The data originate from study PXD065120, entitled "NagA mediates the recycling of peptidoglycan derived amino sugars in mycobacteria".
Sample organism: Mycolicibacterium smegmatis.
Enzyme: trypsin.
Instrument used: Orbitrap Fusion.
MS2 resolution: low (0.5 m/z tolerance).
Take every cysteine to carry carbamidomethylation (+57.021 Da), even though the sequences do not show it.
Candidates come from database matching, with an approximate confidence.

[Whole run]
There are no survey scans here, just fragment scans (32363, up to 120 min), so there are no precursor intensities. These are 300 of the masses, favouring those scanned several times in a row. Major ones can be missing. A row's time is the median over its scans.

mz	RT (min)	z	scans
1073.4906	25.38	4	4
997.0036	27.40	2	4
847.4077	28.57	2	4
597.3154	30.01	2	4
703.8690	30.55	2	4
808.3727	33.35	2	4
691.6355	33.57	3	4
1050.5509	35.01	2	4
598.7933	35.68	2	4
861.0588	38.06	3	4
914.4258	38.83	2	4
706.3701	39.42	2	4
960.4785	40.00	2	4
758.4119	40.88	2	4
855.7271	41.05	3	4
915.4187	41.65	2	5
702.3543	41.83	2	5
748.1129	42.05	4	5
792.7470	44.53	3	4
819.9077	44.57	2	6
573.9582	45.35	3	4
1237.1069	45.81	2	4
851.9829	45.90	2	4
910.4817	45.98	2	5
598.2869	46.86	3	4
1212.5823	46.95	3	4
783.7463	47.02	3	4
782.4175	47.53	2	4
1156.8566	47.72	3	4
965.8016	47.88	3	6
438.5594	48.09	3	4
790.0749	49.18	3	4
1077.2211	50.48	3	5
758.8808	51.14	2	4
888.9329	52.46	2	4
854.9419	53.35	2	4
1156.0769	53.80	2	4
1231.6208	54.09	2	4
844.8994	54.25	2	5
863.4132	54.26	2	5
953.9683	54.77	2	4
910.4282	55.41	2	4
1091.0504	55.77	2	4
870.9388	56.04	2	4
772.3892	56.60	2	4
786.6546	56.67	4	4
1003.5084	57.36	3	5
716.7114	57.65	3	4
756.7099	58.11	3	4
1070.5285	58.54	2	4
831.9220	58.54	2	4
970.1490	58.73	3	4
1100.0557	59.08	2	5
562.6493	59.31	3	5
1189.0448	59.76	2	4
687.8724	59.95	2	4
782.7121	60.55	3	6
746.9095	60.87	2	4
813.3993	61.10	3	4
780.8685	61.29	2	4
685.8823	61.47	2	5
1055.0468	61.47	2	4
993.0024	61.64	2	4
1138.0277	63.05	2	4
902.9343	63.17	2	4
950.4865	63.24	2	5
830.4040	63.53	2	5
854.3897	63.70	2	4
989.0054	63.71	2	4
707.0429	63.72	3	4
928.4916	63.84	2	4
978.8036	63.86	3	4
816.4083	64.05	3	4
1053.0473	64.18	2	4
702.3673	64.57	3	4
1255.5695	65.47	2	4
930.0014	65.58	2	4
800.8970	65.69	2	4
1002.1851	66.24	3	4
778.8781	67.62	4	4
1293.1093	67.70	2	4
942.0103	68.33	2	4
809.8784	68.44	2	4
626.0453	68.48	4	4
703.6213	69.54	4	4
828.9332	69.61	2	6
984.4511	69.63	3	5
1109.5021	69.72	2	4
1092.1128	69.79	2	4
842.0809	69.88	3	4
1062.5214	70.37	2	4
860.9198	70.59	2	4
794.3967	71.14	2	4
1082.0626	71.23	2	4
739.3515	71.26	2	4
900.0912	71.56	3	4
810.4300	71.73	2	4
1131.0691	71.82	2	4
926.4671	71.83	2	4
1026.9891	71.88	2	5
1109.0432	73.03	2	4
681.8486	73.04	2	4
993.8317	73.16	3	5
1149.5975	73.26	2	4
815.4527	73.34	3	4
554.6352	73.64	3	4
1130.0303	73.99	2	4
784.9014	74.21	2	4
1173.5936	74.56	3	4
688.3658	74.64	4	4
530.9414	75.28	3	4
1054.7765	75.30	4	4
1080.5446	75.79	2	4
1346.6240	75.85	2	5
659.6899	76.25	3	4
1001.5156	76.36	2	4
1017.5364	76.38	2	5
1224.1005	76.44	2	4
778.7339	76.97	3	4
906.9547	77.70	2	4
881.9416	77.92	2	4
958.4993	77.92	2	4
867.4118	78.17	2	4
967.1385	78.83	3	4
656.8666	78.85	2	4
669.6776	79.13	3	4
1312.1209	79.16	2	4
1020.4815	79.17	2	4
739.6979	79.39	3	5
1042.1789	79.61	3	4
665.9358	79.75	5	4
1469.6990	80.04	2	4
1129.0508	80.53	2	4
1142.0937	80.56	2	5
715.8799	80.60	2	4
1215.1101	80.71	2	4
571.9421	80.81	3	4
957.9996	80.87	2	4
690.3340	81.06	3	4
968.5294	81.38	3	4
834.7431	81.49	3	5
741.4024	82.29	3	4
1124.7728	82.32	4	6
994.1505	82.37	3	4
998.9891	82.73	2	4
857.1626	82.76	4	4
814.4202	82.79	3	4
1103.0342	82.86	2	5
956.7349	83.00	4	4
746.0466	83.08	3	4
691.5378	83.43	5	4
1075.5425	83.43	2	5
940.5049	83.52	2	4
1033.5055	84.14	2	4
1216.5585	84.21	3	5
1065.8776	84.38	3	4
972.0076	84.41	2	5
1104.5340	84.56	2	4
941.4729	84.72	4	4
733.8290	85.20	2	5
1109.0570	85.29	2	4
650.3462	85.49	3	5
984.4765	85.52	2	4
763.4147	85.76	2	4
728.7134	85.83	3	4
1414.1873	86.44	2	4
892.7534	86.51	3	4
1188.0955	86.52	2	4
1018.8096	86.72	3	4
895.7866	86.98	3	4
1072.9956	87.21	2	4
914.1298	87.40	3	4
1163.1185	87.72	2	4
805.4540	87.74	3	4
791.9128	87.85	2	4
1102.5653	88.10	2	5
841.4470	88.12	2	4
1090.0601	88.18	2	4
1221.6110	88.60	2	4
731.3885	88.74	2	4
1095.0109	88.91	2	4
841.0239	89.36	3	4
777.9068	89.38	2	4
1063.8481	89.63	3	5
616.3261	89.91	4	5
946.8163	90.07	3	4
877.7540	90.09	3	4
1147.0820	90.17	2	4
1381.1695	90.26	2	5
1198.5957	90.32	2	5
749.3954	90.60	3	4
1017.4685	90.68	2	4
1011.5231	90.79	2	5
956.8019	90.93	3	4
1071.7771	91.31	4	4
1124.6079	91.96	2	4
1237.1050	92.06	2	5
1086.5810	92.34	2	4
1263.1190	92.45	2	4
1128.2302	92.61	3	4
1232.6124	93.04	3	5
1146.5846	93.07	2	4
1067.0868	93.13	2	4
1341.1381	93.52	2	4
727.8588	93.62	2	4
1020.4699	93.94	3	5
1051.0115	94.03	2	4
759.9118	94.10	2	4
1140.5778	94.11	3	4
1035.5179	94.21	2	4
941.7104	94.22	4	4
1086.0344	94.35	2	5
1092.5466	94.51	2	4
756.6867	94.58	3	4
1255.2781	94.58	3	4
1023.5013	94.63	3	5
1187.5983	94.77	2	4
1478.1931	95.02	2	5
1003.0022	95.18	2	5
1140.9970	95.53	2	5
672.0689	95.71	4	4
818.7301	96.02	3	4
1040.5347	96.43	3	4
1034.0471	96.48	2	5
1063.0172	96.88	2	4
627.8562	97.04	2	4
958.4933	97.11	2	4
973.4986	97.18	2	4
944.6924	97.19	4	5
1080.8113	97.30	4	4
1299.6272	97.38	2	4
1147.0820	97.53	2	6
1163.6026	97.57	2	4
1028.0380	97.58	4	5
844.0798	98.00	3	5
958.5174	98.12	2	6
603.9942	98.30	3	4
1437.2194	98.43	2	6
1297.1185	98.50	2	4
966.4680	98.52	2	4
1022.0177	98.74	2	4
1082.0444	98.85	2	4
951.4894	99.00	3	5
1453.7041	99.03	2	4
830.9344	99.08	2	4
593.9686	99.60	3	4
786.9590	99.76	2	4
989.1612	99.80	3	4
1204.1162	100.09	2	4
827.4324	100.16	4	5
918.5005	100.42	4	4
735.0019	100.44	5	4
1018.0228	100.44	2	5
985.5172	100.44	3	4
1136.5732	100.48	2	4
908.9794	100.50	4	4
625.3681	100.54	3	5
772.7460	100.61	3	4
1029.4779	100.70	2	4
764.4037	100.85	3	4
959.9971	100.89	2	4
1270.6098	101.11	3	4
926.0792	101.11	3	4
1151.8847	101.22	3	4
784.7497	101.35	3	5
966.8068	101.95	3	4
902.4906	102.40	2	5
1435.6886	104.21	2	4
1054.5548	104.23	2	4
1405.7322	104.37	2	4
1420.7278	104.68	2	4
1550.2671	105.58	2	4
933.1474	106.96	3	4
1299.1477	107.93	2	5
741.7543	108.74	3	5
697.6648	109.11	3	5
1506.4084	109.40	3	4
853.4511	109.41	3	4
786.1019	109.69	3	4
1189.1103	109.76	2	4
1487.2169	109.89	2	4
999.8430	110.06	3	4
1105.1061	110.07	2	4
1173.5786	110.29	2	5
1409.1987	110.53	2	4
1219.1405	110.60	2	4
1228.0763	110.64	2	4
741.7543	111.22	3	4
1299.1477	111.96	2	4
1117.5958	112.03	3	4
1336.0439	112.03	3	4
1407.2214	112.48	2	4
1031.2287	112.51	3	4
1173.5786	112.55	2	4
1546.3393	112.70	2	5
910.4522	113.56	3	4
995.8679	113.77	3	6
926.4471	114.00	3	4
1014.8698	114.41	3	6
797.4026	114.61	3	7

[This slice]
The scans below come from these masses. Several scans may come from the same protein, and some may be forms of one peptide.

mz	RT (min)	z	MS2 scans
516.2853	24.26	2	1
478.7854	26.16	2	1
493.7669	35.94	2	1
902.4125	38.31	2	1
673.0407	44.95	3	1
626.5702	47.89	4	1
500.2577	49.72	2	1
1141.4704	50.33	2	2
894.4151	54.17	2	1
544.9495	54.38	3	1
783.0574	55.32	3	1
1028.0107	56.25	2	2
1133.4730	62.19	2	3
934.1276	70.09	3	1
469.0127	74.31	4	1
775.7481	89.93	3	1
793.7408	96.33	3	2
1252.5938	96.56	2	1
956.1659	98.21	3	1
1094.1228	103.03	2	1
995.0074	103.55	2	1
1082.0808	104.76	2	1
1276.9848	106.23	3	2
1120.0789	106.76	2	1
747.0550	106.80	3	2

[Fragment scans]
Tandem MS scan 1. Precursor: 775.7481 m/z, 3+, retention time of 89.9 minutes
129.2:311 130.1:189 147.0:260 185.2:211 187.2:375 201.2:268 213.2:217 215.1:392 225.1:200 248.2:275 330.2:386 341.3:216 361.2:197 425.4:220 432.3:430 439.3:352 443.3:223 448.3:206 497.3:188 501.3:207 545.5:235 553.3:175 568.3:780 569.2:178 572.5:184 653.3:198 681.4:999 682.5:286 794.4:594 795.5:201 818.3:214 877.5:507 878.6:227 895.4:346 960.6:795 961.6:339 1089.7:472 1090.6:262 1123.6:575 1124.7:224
Rank 1: not identified

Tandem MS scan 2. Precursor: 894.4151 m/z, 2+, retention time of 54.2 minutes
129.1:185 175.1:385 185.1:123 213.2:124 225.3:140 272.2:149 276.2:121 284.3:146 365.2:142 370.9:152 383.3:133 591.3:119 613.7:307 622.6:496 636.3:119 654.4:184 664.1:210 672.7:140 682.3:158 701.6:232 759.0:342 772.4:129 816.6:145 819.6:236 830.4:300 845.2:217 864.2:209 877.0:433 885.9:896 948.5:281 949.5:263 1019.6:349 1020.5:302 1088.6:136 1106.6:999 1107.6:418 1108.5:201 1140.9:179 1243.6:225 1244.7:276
Rank 1: VGDDGTHSAEEVMALTR
Certainty: high
Matched peaks: 129.1 (a2), 175.1 (y1), 272.2 (b3), 276.2 (y2), 591.3 (y5), 622.6 (y11++), 654.4 (a7), 682.3 (b7), 701.6 (y13++), 759.0 (y14++), 816.6 (y15++), 819.6 (y7), 845.2 (y16++), 885.9 (precursor-H2O++), 948.5 (y8), 1019.6 (y9), 1088.6 (y10-H2O), 1106.6 (y10), 1107.6 (y10 M+1), 1243.6 (y11)

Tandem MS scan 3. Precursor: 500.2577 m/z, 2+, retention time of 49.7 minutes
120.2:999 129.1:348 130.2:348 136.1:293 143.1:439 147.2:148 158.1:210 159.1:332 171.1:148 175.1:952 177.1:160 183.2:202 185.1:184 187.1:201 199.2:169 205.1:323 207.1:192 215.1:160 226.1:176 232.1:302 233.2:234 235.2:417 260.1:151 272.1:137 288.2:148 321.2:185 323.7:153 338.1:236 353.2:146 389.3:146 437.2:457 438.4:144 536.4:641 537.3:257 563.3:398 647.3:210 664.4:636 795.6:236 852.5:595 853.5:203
Rank 1: FGMQVVYR
Certainty: high
Matched peaks: 136.1 (Y immonium), 158.1 (y1-NH3), 175.1 (y1), 177.1 (a2), 187.1 (b2-H2O), 205.1 (b2), 321.2 (y2-NH3), 338.1 (y2), 437.2 (y3), 438.4 (y3 M+1), 536.4 (y4), 537.3 (y4 M+1), 563.3 (b5), 647.3 (y5-NH3), 664.4 (y5), 795.6 (y6), 852.5 (y7), 853.5 (y7 M+1)

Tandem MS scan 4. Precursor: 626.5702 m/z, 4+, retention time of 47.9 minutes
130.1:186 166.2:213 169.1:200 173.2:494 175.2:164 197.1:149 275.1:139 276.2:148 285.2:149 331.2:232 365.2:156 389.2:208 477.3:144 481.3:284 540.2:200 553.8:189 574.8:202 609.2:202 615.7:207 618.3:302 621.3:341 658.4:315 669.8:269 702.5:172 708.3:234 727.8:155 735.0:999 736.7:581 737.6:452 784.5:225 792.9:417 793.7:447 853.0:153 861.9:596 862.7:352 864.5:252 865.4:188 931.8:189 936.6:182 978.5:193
Rank 1: DGEPVFHHLGVSGFATHAVVDRR
Certainty: high
Matched peaks: 166.2 (y2++), 173.2 (b2), 175.2 (y1), 331.2 (y2), 477.3 (y8++), 574.8 (y16+++), 658.4 (y12++), 702.5 (y19+++), 708.3 (y13++), 735.0 (y20+++), 736.7 (y14++), 792.9 (y15++), 861.9 (y16++), 936.6 (y8-NH3)

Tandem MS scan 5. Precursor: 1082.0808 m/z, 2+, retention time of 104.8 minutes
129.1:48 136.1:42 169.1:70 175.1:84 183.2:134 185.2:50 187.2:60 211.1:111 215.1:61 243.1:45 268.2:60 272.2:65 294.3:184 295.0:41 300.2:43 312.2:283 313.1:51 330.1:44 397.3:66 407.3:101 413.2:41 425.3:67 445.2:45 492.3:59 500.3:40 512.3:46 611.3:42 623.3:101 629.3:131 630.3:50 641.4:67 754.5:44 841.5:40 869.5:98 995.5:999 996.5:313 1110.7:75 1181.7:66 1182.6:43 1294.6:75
Rank 1: PLTISELDLADPGPDELLVR
Certainty: high
Matched peaks: 175.1 (y1), 183.2 (a2), 211.1 (b2), 294.3 (b3-H2O), 312.2 (b3), 397.3 (a4), 407.3 (b4-H2O), 425.3 (b4), 500.3 (y4), 512.3 (b5), 611.3 (y5-H2O), 623.3 (b6-H2O), 629.3 (y5), 630.3 (y5 M+1), 641.4 (b6), 754.5 (b7), 841.5 (y7), 869.5 (b8), 995.5 (y9), 996.5 (y9 M+1), 1110.7 (y10), 1181.7 (y11), 1182.6 (y11 M+1)

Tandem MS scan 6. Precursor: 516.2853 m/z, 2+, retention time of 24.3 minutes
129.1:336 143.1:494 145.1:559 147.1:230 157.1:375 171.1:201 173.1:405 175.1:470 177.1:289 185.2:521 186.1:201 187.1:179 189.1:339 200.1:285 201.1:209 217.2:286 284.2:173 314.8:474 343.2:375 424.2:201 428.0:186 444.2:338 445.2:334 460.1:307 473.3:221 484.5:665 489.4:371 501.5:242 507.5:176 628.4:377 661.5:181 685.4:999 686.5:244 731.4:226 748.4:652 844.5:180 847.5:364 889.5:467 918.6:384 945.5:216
Rank 1: AAGFGPEVKR
Certainty: high
Matched peaks: 143.1 (b2), 157.1 (y1-H2O), 175.1 (y1), 200.1 (b3), 314.8 (y5++), 343.2 (y6++), 507.5 (precursor-H2O++), 628.4 (y5), 685.4 (y6), 686.5 (y6 M+1), 889.5 (y8)

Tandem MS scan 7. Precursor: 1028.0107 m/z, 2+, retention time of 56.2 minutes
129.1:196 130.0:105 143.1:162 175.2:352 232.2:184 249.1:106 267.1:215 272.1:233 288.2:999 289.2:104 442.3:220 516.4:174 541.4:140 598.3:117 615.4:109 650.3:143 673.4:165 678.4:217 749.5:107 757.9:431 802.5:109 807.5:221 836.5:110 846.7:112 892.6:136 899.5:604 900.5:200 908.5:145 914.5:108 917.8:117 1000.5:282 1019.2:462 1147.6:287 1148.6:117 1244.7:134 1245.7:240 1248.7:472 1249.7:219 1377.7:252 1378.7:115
Rank 1: AAELGVHETFTPEQAADLR
Certainty: high
Matched peaks: 143.1 (b2), 175.2 (y1), 272.1 (b3), 288.2 (y2), 442.3 (b5), 541.4 (b6), 650.3 (a7), 673.4 (y6), 678.4 (b7), 757.9 (y13++), 802.5 (y7), 807.5 (b8), 892.6 (y16++), 899.5 (y8), 900.5 (y8 M+1), 908.5 (b9), 1000.5 (y9), 1019.2 (precursor-H2O++), 1147.6 (y10), 1148.6 (y10 M+1), 1248.7 (y11), 1249.7 (y11 M+1), 1377.7 (y12), 1378.7 (y12 M+1)

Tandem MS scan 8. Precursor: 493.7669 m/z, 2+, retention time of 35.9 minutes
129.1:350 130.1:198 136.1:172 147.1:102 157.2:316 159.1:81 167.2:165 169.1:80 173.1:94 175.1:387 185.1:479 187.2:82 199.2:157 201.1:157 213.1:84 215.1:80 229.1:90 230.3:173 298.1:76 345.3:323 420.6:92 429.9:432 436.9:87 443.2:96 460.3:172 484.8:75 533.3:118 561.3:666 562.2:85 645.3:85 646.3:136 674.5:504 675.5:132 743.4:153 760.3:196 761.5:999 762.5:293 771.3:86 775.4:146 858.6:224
Rank 1: GAPSLTDAVR
Certainty: high
Matched peaks: 129.1 (b2), 157.2 (y1-H2O), 175.1 (y1), 345.3 (y3), 429.9 (y8++), 460.3 (y4), 484.8 (precursor-H2O++), 561.3 (y5), 562.2 (y5 M+1), 674.5 (y6), 675.5 (y6 M+1), 743.4 (y7-H2O), 761.5 (y7), 762.5 (y7 M+1), 858.6 (y8)

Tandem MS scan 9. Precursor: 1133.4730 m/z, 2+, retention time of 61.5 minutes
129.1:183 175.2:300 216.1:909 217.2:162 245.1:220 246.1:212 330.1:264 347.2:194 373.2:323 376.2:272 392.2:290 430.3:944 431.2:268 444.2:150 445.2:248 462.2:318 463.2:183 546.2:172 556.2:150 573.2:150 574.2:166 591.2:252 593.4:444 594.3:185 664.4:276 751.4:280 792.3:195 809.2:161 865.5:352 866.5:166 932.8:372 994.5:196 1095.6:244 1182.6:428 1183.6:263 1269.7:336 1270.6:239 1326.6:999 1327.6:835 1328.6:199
Rank 1: TNMDEFAMGSSTENSAYGPTR
Certainty: high
Matched peaks: 175.2 (y1), 216.1 (b2), 330.1 (b3-NH3), 347.2 (b3), 373.2 (y3), 430.3 (y4), 431.2 (y4 M+1), 444.2 (b4-H2O), 445.2 (b4-NH3), 462.2 (b4), 573.2 (b5-H2O), 574.2 (b5-NH3), 591.2 (b5), 593.4 (y5), 594.3 (y5 M+1), 664.4 (y6), 751.4 (y7), 792.3 (b7-NH3), 809.2 (b7), 865.5 (y8), 866.5 (y8 M+1), 994.5 (y9), 1095.6 (y10), 1182.6 (y11), 1183.6 (y11 M+1), 1269.7 (y12), 1270.6 (y12 M+1), 1326.6 (y13), 1327.6 (y13 M+1)

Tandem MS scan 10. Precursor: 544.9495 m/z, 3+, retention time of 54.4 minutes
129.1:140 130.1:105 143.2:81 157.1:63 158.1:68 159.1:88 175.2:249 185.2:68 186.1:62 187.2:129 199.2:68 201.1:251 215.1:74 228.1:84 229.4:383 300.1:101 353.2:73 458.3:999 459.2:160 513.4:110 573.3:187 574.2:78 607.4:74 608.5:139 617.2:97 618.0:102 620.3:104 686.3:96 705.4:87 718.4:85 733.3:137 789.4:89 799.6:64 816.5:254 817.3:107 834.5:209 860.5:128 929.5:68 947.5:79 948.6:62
Rank 1: AAGPHADITLLDPADR
Certainty: high
Matched peaks: 143.2 (b2), 157.1 (y1-H2O), 158.1 (y1-NH3), 175.2 (y1), 229.4 (y4++), 458.3 (y4), 459.2 (y4 M+1), 573.3 (y5), 574.2 (y5 M+1), 620.3 (b7), 686.3 (y6), 733.3 (b8), 799.6 (y7), 834.5 (b9), 929.5 (b10-H2O), 947.5 (b10)

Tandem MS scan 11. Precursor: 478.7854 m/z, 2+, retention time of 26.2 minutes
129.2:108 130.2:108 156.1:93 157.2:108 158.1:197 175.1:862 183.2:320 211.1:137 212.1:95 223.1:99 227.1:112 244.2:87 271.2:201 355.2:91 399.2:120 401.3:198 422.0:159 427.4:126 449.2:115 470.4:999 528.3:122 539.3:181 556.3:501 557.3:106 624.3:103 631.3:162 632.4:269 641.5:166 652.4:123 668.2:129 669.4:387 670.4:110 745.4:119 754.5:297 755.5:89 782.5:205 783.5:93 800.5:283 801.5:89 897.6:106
Rank 1: RGNVELLR
Certainty: high
Matched peaks: 129.2 (a1), 157.2 (y1-H2O), 158.1 (y1-NH3), 175.1 (y1), 271.2 (y2-NH3), 401.3 (y3), 427.4 (b4), 528.3 (a5), 539.3 (b5-NH3), 556.3 (b5), 557.3 (b5 M+1), 652.4 (b6-NH3), 669.4 (b6), 670.4 (b6 M+1), 782.5 (b7), 800.5 (y7), 801.5 (y7 M+1)

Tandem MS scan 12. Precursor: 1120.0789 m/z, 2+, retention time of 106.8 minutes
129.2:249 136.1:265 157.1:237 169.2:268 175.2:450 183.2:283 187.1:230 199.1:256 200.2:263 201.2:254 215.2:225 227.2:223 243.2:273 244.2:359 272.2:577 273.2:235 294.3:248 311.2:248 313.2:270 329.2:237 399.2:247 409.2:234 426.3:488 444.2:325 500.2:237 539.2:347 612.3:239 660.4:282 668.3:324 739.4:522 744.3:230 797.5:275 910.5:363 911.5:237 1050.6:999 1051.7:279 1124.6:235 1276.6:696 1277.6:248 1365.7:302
Rank 1: DLNTLFGITVDPVDWHIQR
Certainty: fairly high
Matched peaks: 157.1 (y1-H2O), 175.2 (y1), 426.3 (b4-H2O), 444.2 (b4), 739.4 (y5), 744.3 (b7-NH3), 1050.6 (y8), 1051.7 (y8 M+1), 1365.7 (y11)

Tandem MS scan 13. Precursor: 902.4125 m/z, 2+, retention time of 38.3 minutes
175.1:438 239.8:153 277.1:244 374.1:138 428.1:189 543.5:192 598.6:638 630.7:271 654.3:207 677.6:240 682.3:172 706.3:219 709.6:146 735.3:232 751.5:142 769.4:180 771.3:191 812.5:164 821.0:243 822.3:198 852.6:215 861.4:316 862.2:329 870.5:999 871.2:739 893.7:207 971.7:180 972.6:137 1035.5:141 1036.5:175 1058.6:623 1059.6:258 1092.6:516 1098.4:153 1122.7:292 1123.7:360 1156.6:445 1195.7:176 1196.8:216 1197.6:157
Against scan 2, this peptide measures about 15.99 Da heavier. Recurring here: that scan's b7 and y1. Shifted by that mass, divided by the ion's charge: that scan's y9 to 1035.5, y10 to 1122.7, y13++ to 709.6.
Rank 1: VGDDGTHSAEEVM[Oxidation]ALTR
Certainty: high
Matched peaks: 175.1 (y1), 654.3 (a7), 682.3 (b7), 706.3 (y6), 709.6 (y13++), 769.4 (b8), 822.3 (b9-H2O), 893.7 (precursor-H2O++), 1035.5 (y9), 1098.4 (b11), 1122.7 (y10)

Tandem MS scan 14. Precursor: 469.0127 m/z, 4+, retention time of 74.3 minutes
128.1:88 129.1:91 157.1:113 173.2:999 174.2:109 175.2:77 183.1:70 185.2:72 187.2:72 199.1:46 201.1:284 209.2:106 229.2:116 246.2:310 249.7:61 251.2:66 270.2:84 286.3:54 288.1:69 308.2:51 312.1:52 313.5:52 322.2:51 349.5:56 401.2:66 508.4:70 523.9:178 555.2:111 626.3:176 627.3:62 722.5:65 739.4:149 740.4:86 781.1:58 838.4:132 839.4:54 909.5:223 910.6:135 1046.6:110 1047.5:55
Rank 1: TVLDTALLHAVIAGHDAR
Certainty: high
Matched peaks: 157.1 (y1-H2O), 173.2 (a2), 183.1 (b2-H2O), 201.1 (b2), 229.2 (y2-NH3), 246.2 (y2), 249.7 (y4++), 286.3 (a3), 523.9 (y10++), 555.2 (y5), 626.3 (y6), 627.3 (y6 M+1), 739.4 (y7), 740.4 (y7 M+1), 838.4 (y8), 839.4 (y8 M+1), 909.5 (y9), 910.6 (y9 M+1), 1046.6 (y10), 1047.5 (y10 M+1)

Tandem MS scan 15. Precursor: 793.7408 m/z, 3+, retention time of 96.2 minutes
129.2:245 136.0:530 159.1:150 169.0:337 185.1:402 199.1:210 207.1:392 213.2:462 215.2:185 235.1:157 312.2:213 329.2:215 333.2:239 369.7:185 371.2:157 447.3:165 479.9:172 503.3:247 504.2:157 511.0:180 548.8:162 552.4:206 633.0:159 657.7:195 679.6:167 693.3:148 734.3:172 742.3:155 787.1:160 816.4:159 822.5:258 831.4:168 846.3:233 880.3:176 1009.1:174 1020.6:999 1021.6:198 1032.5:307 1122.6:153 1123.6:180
Rank 1: AYENVDVLVSPATPTTAFGLGEK
Certainty: low
Matched peaks: 129.2 (y1-H2O), 136.0 (Y immonium), 207.1 (a2), 235.1 (b2), 333.2 (y3), 503.3 (y5), 511.0 (y10++), 552.4 (y11-H2O++), 822.5 (y8), 1020.6 (y10), 1021.6 (y10 M+1)

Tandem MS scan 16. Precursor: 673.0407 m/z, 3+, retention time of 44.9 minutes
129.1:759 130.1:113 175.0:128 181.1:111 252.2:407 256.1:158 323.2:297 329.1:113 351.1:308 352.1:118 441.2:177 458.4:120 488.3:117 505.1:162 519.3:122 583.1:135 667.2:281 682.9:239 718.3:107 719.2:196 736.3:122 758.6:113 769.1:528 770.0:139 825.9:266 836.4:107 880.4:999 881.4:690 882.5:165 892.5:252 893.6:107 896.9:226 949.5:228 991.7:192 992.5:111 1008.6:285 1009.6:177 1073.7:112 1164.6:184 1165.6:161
Rank 1: QPAALTATVGVKPTYGTVSR
Certainty: high
Matched peaks: 175.0 (y1), 181.1 (y3++), 351.1 (b4-NH3), 505.1 (b11++ or y9++), 519.3 (y5), 583.1 (y11++), 667.2 (precursor-H2O+++), 682.9 (y13++), 718.3 (y14++), 736.3 (b8-H2O), 769.1 (y15++), 825.9 (y16++), 836.4 (b9-NH3), 880.4 (y8), 881.4 (y8 M+1), 892.5 (b10-H2O), 893.6 (b10-H2O M+1), 896.9 (y18++), 991.7 (y9-NH3 or b11-H2O), 1008.6 (y9), 1164.6 (y11), 1165.6 (y11 M+1)

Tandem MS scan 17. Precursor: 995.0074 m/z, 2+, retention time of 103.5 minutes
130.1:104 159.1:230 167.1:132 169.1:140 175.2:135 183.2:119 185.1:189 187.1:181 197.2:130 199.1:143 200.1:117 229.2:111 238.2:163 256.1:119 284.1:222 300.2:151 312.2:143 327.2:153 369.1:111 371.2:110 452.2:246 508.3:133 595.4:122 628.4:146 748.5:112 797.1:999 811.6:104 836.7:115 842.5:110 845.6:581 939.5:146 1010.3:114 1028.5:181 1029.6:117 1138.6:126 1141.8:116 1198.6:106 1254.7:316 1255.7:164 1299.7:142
Rank 1: DALPPPVTGSVFGALDGGYR
Certainty: fairly high
Matched peaks: 159.1 (a2), 169.1 (b2-H2O), 175.2 (y1), 187.1 (b2), 300.2 (b3), 452.2 (y4), 748.5 (y15++), 797.1 (y16++), 845.6 (y17++), 1198.6 (y12), 1299.7 (y13)

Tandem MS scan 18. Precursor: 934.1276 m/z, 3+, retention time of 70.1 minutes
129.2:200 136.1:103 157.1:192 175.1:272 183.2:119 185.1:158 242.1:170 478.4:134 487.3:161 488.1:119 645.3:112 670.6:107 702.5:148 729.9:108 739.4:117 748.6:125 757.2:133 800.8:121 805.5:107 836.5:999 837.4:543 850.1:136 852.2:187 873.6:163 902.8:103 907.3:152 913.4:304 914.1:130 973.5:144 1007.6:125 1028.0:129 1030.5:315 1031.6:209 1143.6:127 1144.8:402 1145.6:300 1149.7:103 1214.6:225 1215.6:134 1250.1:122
Rank 1: VGDDGTHSAEEVMALTRAAGFGPEVKR
Certainty: low
Matched peaks: 129.2 (a2), 157.1 (b2), 175.1 (y1), 757.2 (b15++), 800.8 (b24+++), 805.5 (y23+++), 852.2 (y16++), 1007.6 (y19-H2O++)

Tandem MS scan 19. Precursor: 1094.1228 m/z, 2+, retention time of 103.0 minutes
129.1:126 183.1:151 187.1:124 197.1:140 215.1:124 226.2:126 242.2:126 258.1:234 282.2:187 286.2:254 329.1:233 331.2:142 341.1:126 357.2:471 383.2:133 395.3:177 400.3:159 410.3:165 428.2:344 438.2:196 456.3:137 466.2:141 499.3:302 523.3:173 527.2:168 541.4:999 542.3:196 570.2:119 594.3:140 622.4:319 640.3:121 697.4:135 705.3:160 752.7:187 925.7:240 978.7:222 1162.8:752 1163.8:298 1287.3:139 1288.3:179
Rank 1: VDAAVAAGEQLPSPLAGVPLALK
Certainty: high
Matched peaks: 129.1 (y1-H2O), 187.1 (a2), 197.1 (b2-H2O), 215.1 (b2), 242.2 (y2-H2O), 258.1 (a3), 286.2 (b3), 329.1 (a4), 331.2 (y3), 357.2 (b4), 428.2 (a5), 438.2 (b5-H2O), 456.3 (b5), 499.3 (a6), 527.2 (b6), 541.4 (y5), 542.3 (y5 M+1), 570.2 (a7), 622.4 (y6-H2O), 640.3 (y6), 697.4 (y7), 978.7 (y10), 1162.8 (y12), 1163.8 (y12 M+1)

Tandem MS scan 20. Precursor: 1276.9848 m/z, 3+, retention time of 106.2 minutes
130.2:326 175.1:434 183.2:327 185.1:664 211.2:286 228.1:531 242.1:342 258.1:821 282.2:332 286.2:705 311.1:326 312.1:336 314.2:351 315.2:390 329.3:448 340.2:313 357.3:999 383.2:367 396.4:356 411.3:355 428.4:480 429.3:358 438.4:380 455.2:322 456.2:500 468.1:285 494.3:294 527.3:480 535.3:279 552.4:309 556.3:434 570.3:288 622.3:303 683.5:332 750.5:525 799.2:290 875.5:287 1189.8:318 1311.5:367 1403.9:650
Against scan 19, this peptide measures about 1641.70 Da heavier. The peaks in common include scan 19's b3, b4, b5 and b6.
Rank 1: VDAAVAAGEQLPSPLAGVPLALKDVFTTTDMPTTCGSK
Certainty: low
Matched peaks: 258.1 (a3), 286.2 (b3), 357.3 (b4), 456.2 (b5), 527.3 (b6), 535.3 (y5-NH3), 552.4 (y5), 570.3 (a7), 750.5 (y7)

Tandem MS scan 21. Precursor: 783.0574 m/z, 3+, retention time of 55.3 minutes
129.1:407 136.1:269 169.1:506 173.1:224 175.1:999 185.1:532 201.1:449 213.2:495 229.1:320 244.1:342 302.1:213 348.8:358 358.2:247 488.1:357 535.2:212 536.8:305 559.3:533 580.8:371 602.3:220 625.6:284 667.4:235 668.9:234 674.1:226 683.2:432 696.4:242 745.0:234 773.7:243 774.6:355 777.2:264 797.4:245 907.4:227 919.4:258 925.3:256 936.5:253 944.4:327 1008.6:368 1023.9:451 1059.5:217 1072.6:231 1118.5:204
Rank 1: DGEPVFHHLGVSGFATHAVVDR
Certainty: fairly high
Matched peaks: 173.1 (b2), 175.1 (y1), 302.1 (b3), 348.8 (y6++), 488.1 (y4), 536.8 (y10++), 559.3 (y5), 696.4 (y6), 745.0 (y21+++), 777.2 (precursor-H2O+++), 797.4 (y7), 919.4 (b8), 925.3 (y17++), 1023.9 (y19++), 1072.6 (y10)

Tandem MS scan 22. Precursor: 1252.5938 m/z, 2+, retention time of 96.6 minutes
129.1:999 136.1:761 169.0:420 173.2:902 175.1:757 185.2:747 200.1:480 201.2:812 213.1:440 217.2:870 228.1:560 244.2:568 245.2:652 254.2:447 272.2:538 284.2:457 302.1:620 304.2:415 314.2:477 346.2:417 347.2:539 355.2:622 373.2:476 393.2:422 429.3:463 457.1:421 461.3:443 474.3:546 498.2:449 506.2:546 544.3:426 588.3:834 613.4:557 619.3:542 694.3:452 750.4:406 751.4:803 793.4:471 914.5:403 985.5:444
Rank 1: IMIGTYALSAGYYDAYYNQAQK
Certainty: fairly high
Matched peaks: 129.1 (y1-H2O), 136.1 (Y immonium), 217.2 (a2), 245.2 (b2), 346.2 (y3), 474.3 (y4), 498.2 (b5-H2O), 588.3 (y5), 750.4 (b7), 751.4 (y6), 914.5 (y7), 985.5 (y8)

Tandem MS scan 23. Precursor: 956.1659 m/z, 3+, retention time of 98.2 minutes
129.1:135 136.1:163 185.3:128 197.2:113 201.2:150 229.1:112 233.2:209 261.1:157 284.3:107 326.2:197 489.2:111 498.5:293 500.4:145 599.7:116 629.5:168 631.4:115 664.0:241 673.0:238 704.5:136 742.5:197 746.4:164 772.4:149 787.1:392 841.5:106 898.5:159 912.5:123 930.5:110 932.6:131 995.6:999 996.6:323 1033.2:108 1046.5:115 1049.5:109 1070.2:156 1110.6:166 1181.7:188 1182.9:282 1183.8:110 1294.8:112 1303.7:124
Compared with scan 5, the neutral mass is about 703.33 Da heavier. The peaks in common include that scan's y4, y5, y7, y9, y10 and y11.
Rank 1: PYAESRPLTISELDLADPGPDELLVR
Certainty: fairly high
Matched peaks: 136.1 (Y immonium), 233.2 (a2), 261.1 (b2), 498.5 (y9++), 500.4 (y4), 629.5 (y5), 673.0 (b12++), 704.5 (b6), 787.1 (b14++), 841.5 (y7), 898.5 (y8), 995.6 (y9), 996.6 (y9 M+1), 1110.6 (y10), 1181.7 (y11), 1294.8 (y12), 1303.7 (y24++)

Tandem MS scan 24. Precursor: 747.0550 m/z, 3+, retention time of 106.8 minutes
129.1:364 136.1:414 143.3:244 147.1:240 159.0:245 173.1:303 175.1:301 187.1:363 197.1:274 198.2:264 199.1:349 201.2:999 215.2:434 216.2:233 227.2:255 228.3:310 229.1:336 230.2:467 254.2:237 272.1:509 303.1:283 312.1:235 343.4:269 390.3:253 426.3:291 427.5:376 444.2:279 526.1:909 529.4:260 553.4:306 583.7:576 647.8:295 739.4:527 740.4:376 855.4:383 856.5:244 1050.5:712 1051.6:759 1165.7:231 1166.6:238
The same neutral mass as scan 12, at another charge and at about the same time. Shared peaks include that scan's b4, y1, y5 and y8.
Rank 1: DLNTLFGITVDPVDWHIQR
Certainty: high
Matched peaks: 159.0 (W immonium), 175.1 (y1), 201.2 (a2), 229.1 (b2), 303.1 (y2), 444.2 (b4), 553.4 (y4), 583.7 (y9++), 739.4 (y5), 1050.5 (y8), 1165.7 (y9)

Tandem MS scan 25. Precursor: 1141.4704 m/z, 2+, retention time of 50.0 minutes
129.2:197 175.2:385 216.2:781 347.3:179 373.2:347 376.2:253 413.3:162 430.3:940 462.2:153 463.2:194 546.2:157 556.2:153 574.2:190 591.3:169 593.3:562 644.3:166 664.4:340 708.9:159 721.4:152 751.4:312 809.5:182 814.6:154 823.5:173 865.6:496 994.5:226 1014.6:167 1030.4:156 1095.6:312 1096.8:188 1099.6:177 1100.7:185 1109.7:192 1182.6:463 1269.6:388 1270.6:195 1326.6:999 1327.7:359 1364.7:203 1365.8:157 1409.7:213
Compared with scan 9, the neutral mass is about 15.99 Da heavier. Shared peaks include that scan's y6, y7, y8, y9, y10, y11, y12 and y13.
Rank 1: TNMDEFAM[Oxidation]GSSTENSAYGPTR
Certainty: high
Matched peaks: 175.2 (y1), 216.2 (b2), 347.3 (b3), 373.2 (y3), 413.3 (y4-NH3), 430.3 (y4), 462.2 (b4), 574.2 (b5-NH3), 591.3 (b5), 593.3 (y5), 664.4 (y6), 721.4 (b6-NH3), 751.4 (y7), 809.5 (b7), 865.6 (y8), 994.5 (y9), 1095.6 (y10), 1182.6 (y11), 1269.6 (y12), 1270.6 (y12 M+1), 1326.6 (y13), 1327.7 (y13 M+1)

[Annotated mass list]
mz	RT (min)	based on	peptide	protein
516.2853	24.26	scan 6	AAGFGPEVKR	gatA
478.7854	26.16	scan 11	RGNVELLR	hemY
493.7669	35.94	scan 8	GAPSLTDAVR	hemY
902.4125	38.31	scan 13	VGDDGTHSAEEVM[Oxidation]ALTR	gatA
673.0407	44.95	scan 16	QPAALTATVGVKPTYGTVSR	gatA
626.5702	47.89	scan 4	DGEPVFHHLGVSGFATHAVVDRR	adhE1
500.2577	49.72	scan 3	FGMQVVYR	hemY
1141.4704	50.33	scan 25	TNMDEFAM[Oxidation]GSSTENSAYGPTR	gatA
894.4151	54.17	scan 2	VGDDGTHSAEEVMALTR	gatA
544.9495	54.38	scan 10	AAGPHADITLLDPADR	hemY
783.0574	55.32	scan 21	DGEPVFHHLGVSGFATHAVVDR	adhE1
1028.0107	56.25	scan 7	AAELGVHETFTPEQAADLR	adhE1
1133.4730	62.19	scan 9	TNMDEFAMGSSTENSAYGPTR	gatA
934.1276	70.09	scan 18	VGDDGTHSAEEVMALTRAAGFGPEVKR (uncertain)	gatA, if the peptide is right
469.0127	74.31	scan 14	TVLDTALLHAVIAGHDAR	gatA
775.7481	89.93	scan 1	not assigned	-
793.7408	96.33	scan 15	AYENVDVLVSPATPTTAFGLGEK (uncertain)	gatA, if the peptide is right
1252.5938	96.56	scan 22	IMIGTYALSAGYYDAYYNQAQK	gatA
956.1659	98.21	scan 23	PYAESRPLTISELDLADPGPDELLVR	adhE1
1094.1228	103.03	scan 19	VDAAVAAGEQLPSPLAGVPLALK	gatA
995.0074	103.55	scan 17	DALPPPVTGSVFGALDGGYR	hemY
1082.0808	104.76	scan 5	PLTISELDLADPGPDELLVR	adhE1
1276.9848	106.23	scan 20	VDAAVAAGEQLPSPLAGVPLALKDVFTTTDMPTTCGSK (uncertain)	gatA, if the peptide is right
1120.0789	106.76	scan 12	DLNTLFGITVDPVDWHIQR	hemY
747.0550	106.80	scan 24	DLNTLFGITVDPVDWHIQR	hemY

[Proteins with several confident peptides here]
- Scans 2, 6, 9, 13, 14, 16, 19, 22 and 25: 7 peptides of Glutamyl-tRNA(Gln) amidotransferase subunit A (gatA, I7FB57). These scans cover residues 60-82, 125-145, 184-203, 222-239, 340-366 and 368-389 of its 494 residues. Scans 15, 18 and 20 may belong here too.
- Scans 3, 8, 10, 11, 12, 17 and 24: 6 peptides of Coproporphyrinogen III oxidase (hemY, I7FCD0). These scans cover residues 24-39, 153-160, 193-222, 342-349 and 375-393 of its 453 residues.
- Scans 4, 5, 7, 21 and 23: 5 peptides of Zinc-type alcohol dehydrogenase (E subunit) AdhE (adhE1, I7F4P5). These scans cover residues 16-41, 132-154 and 231-249 of its 363 residues.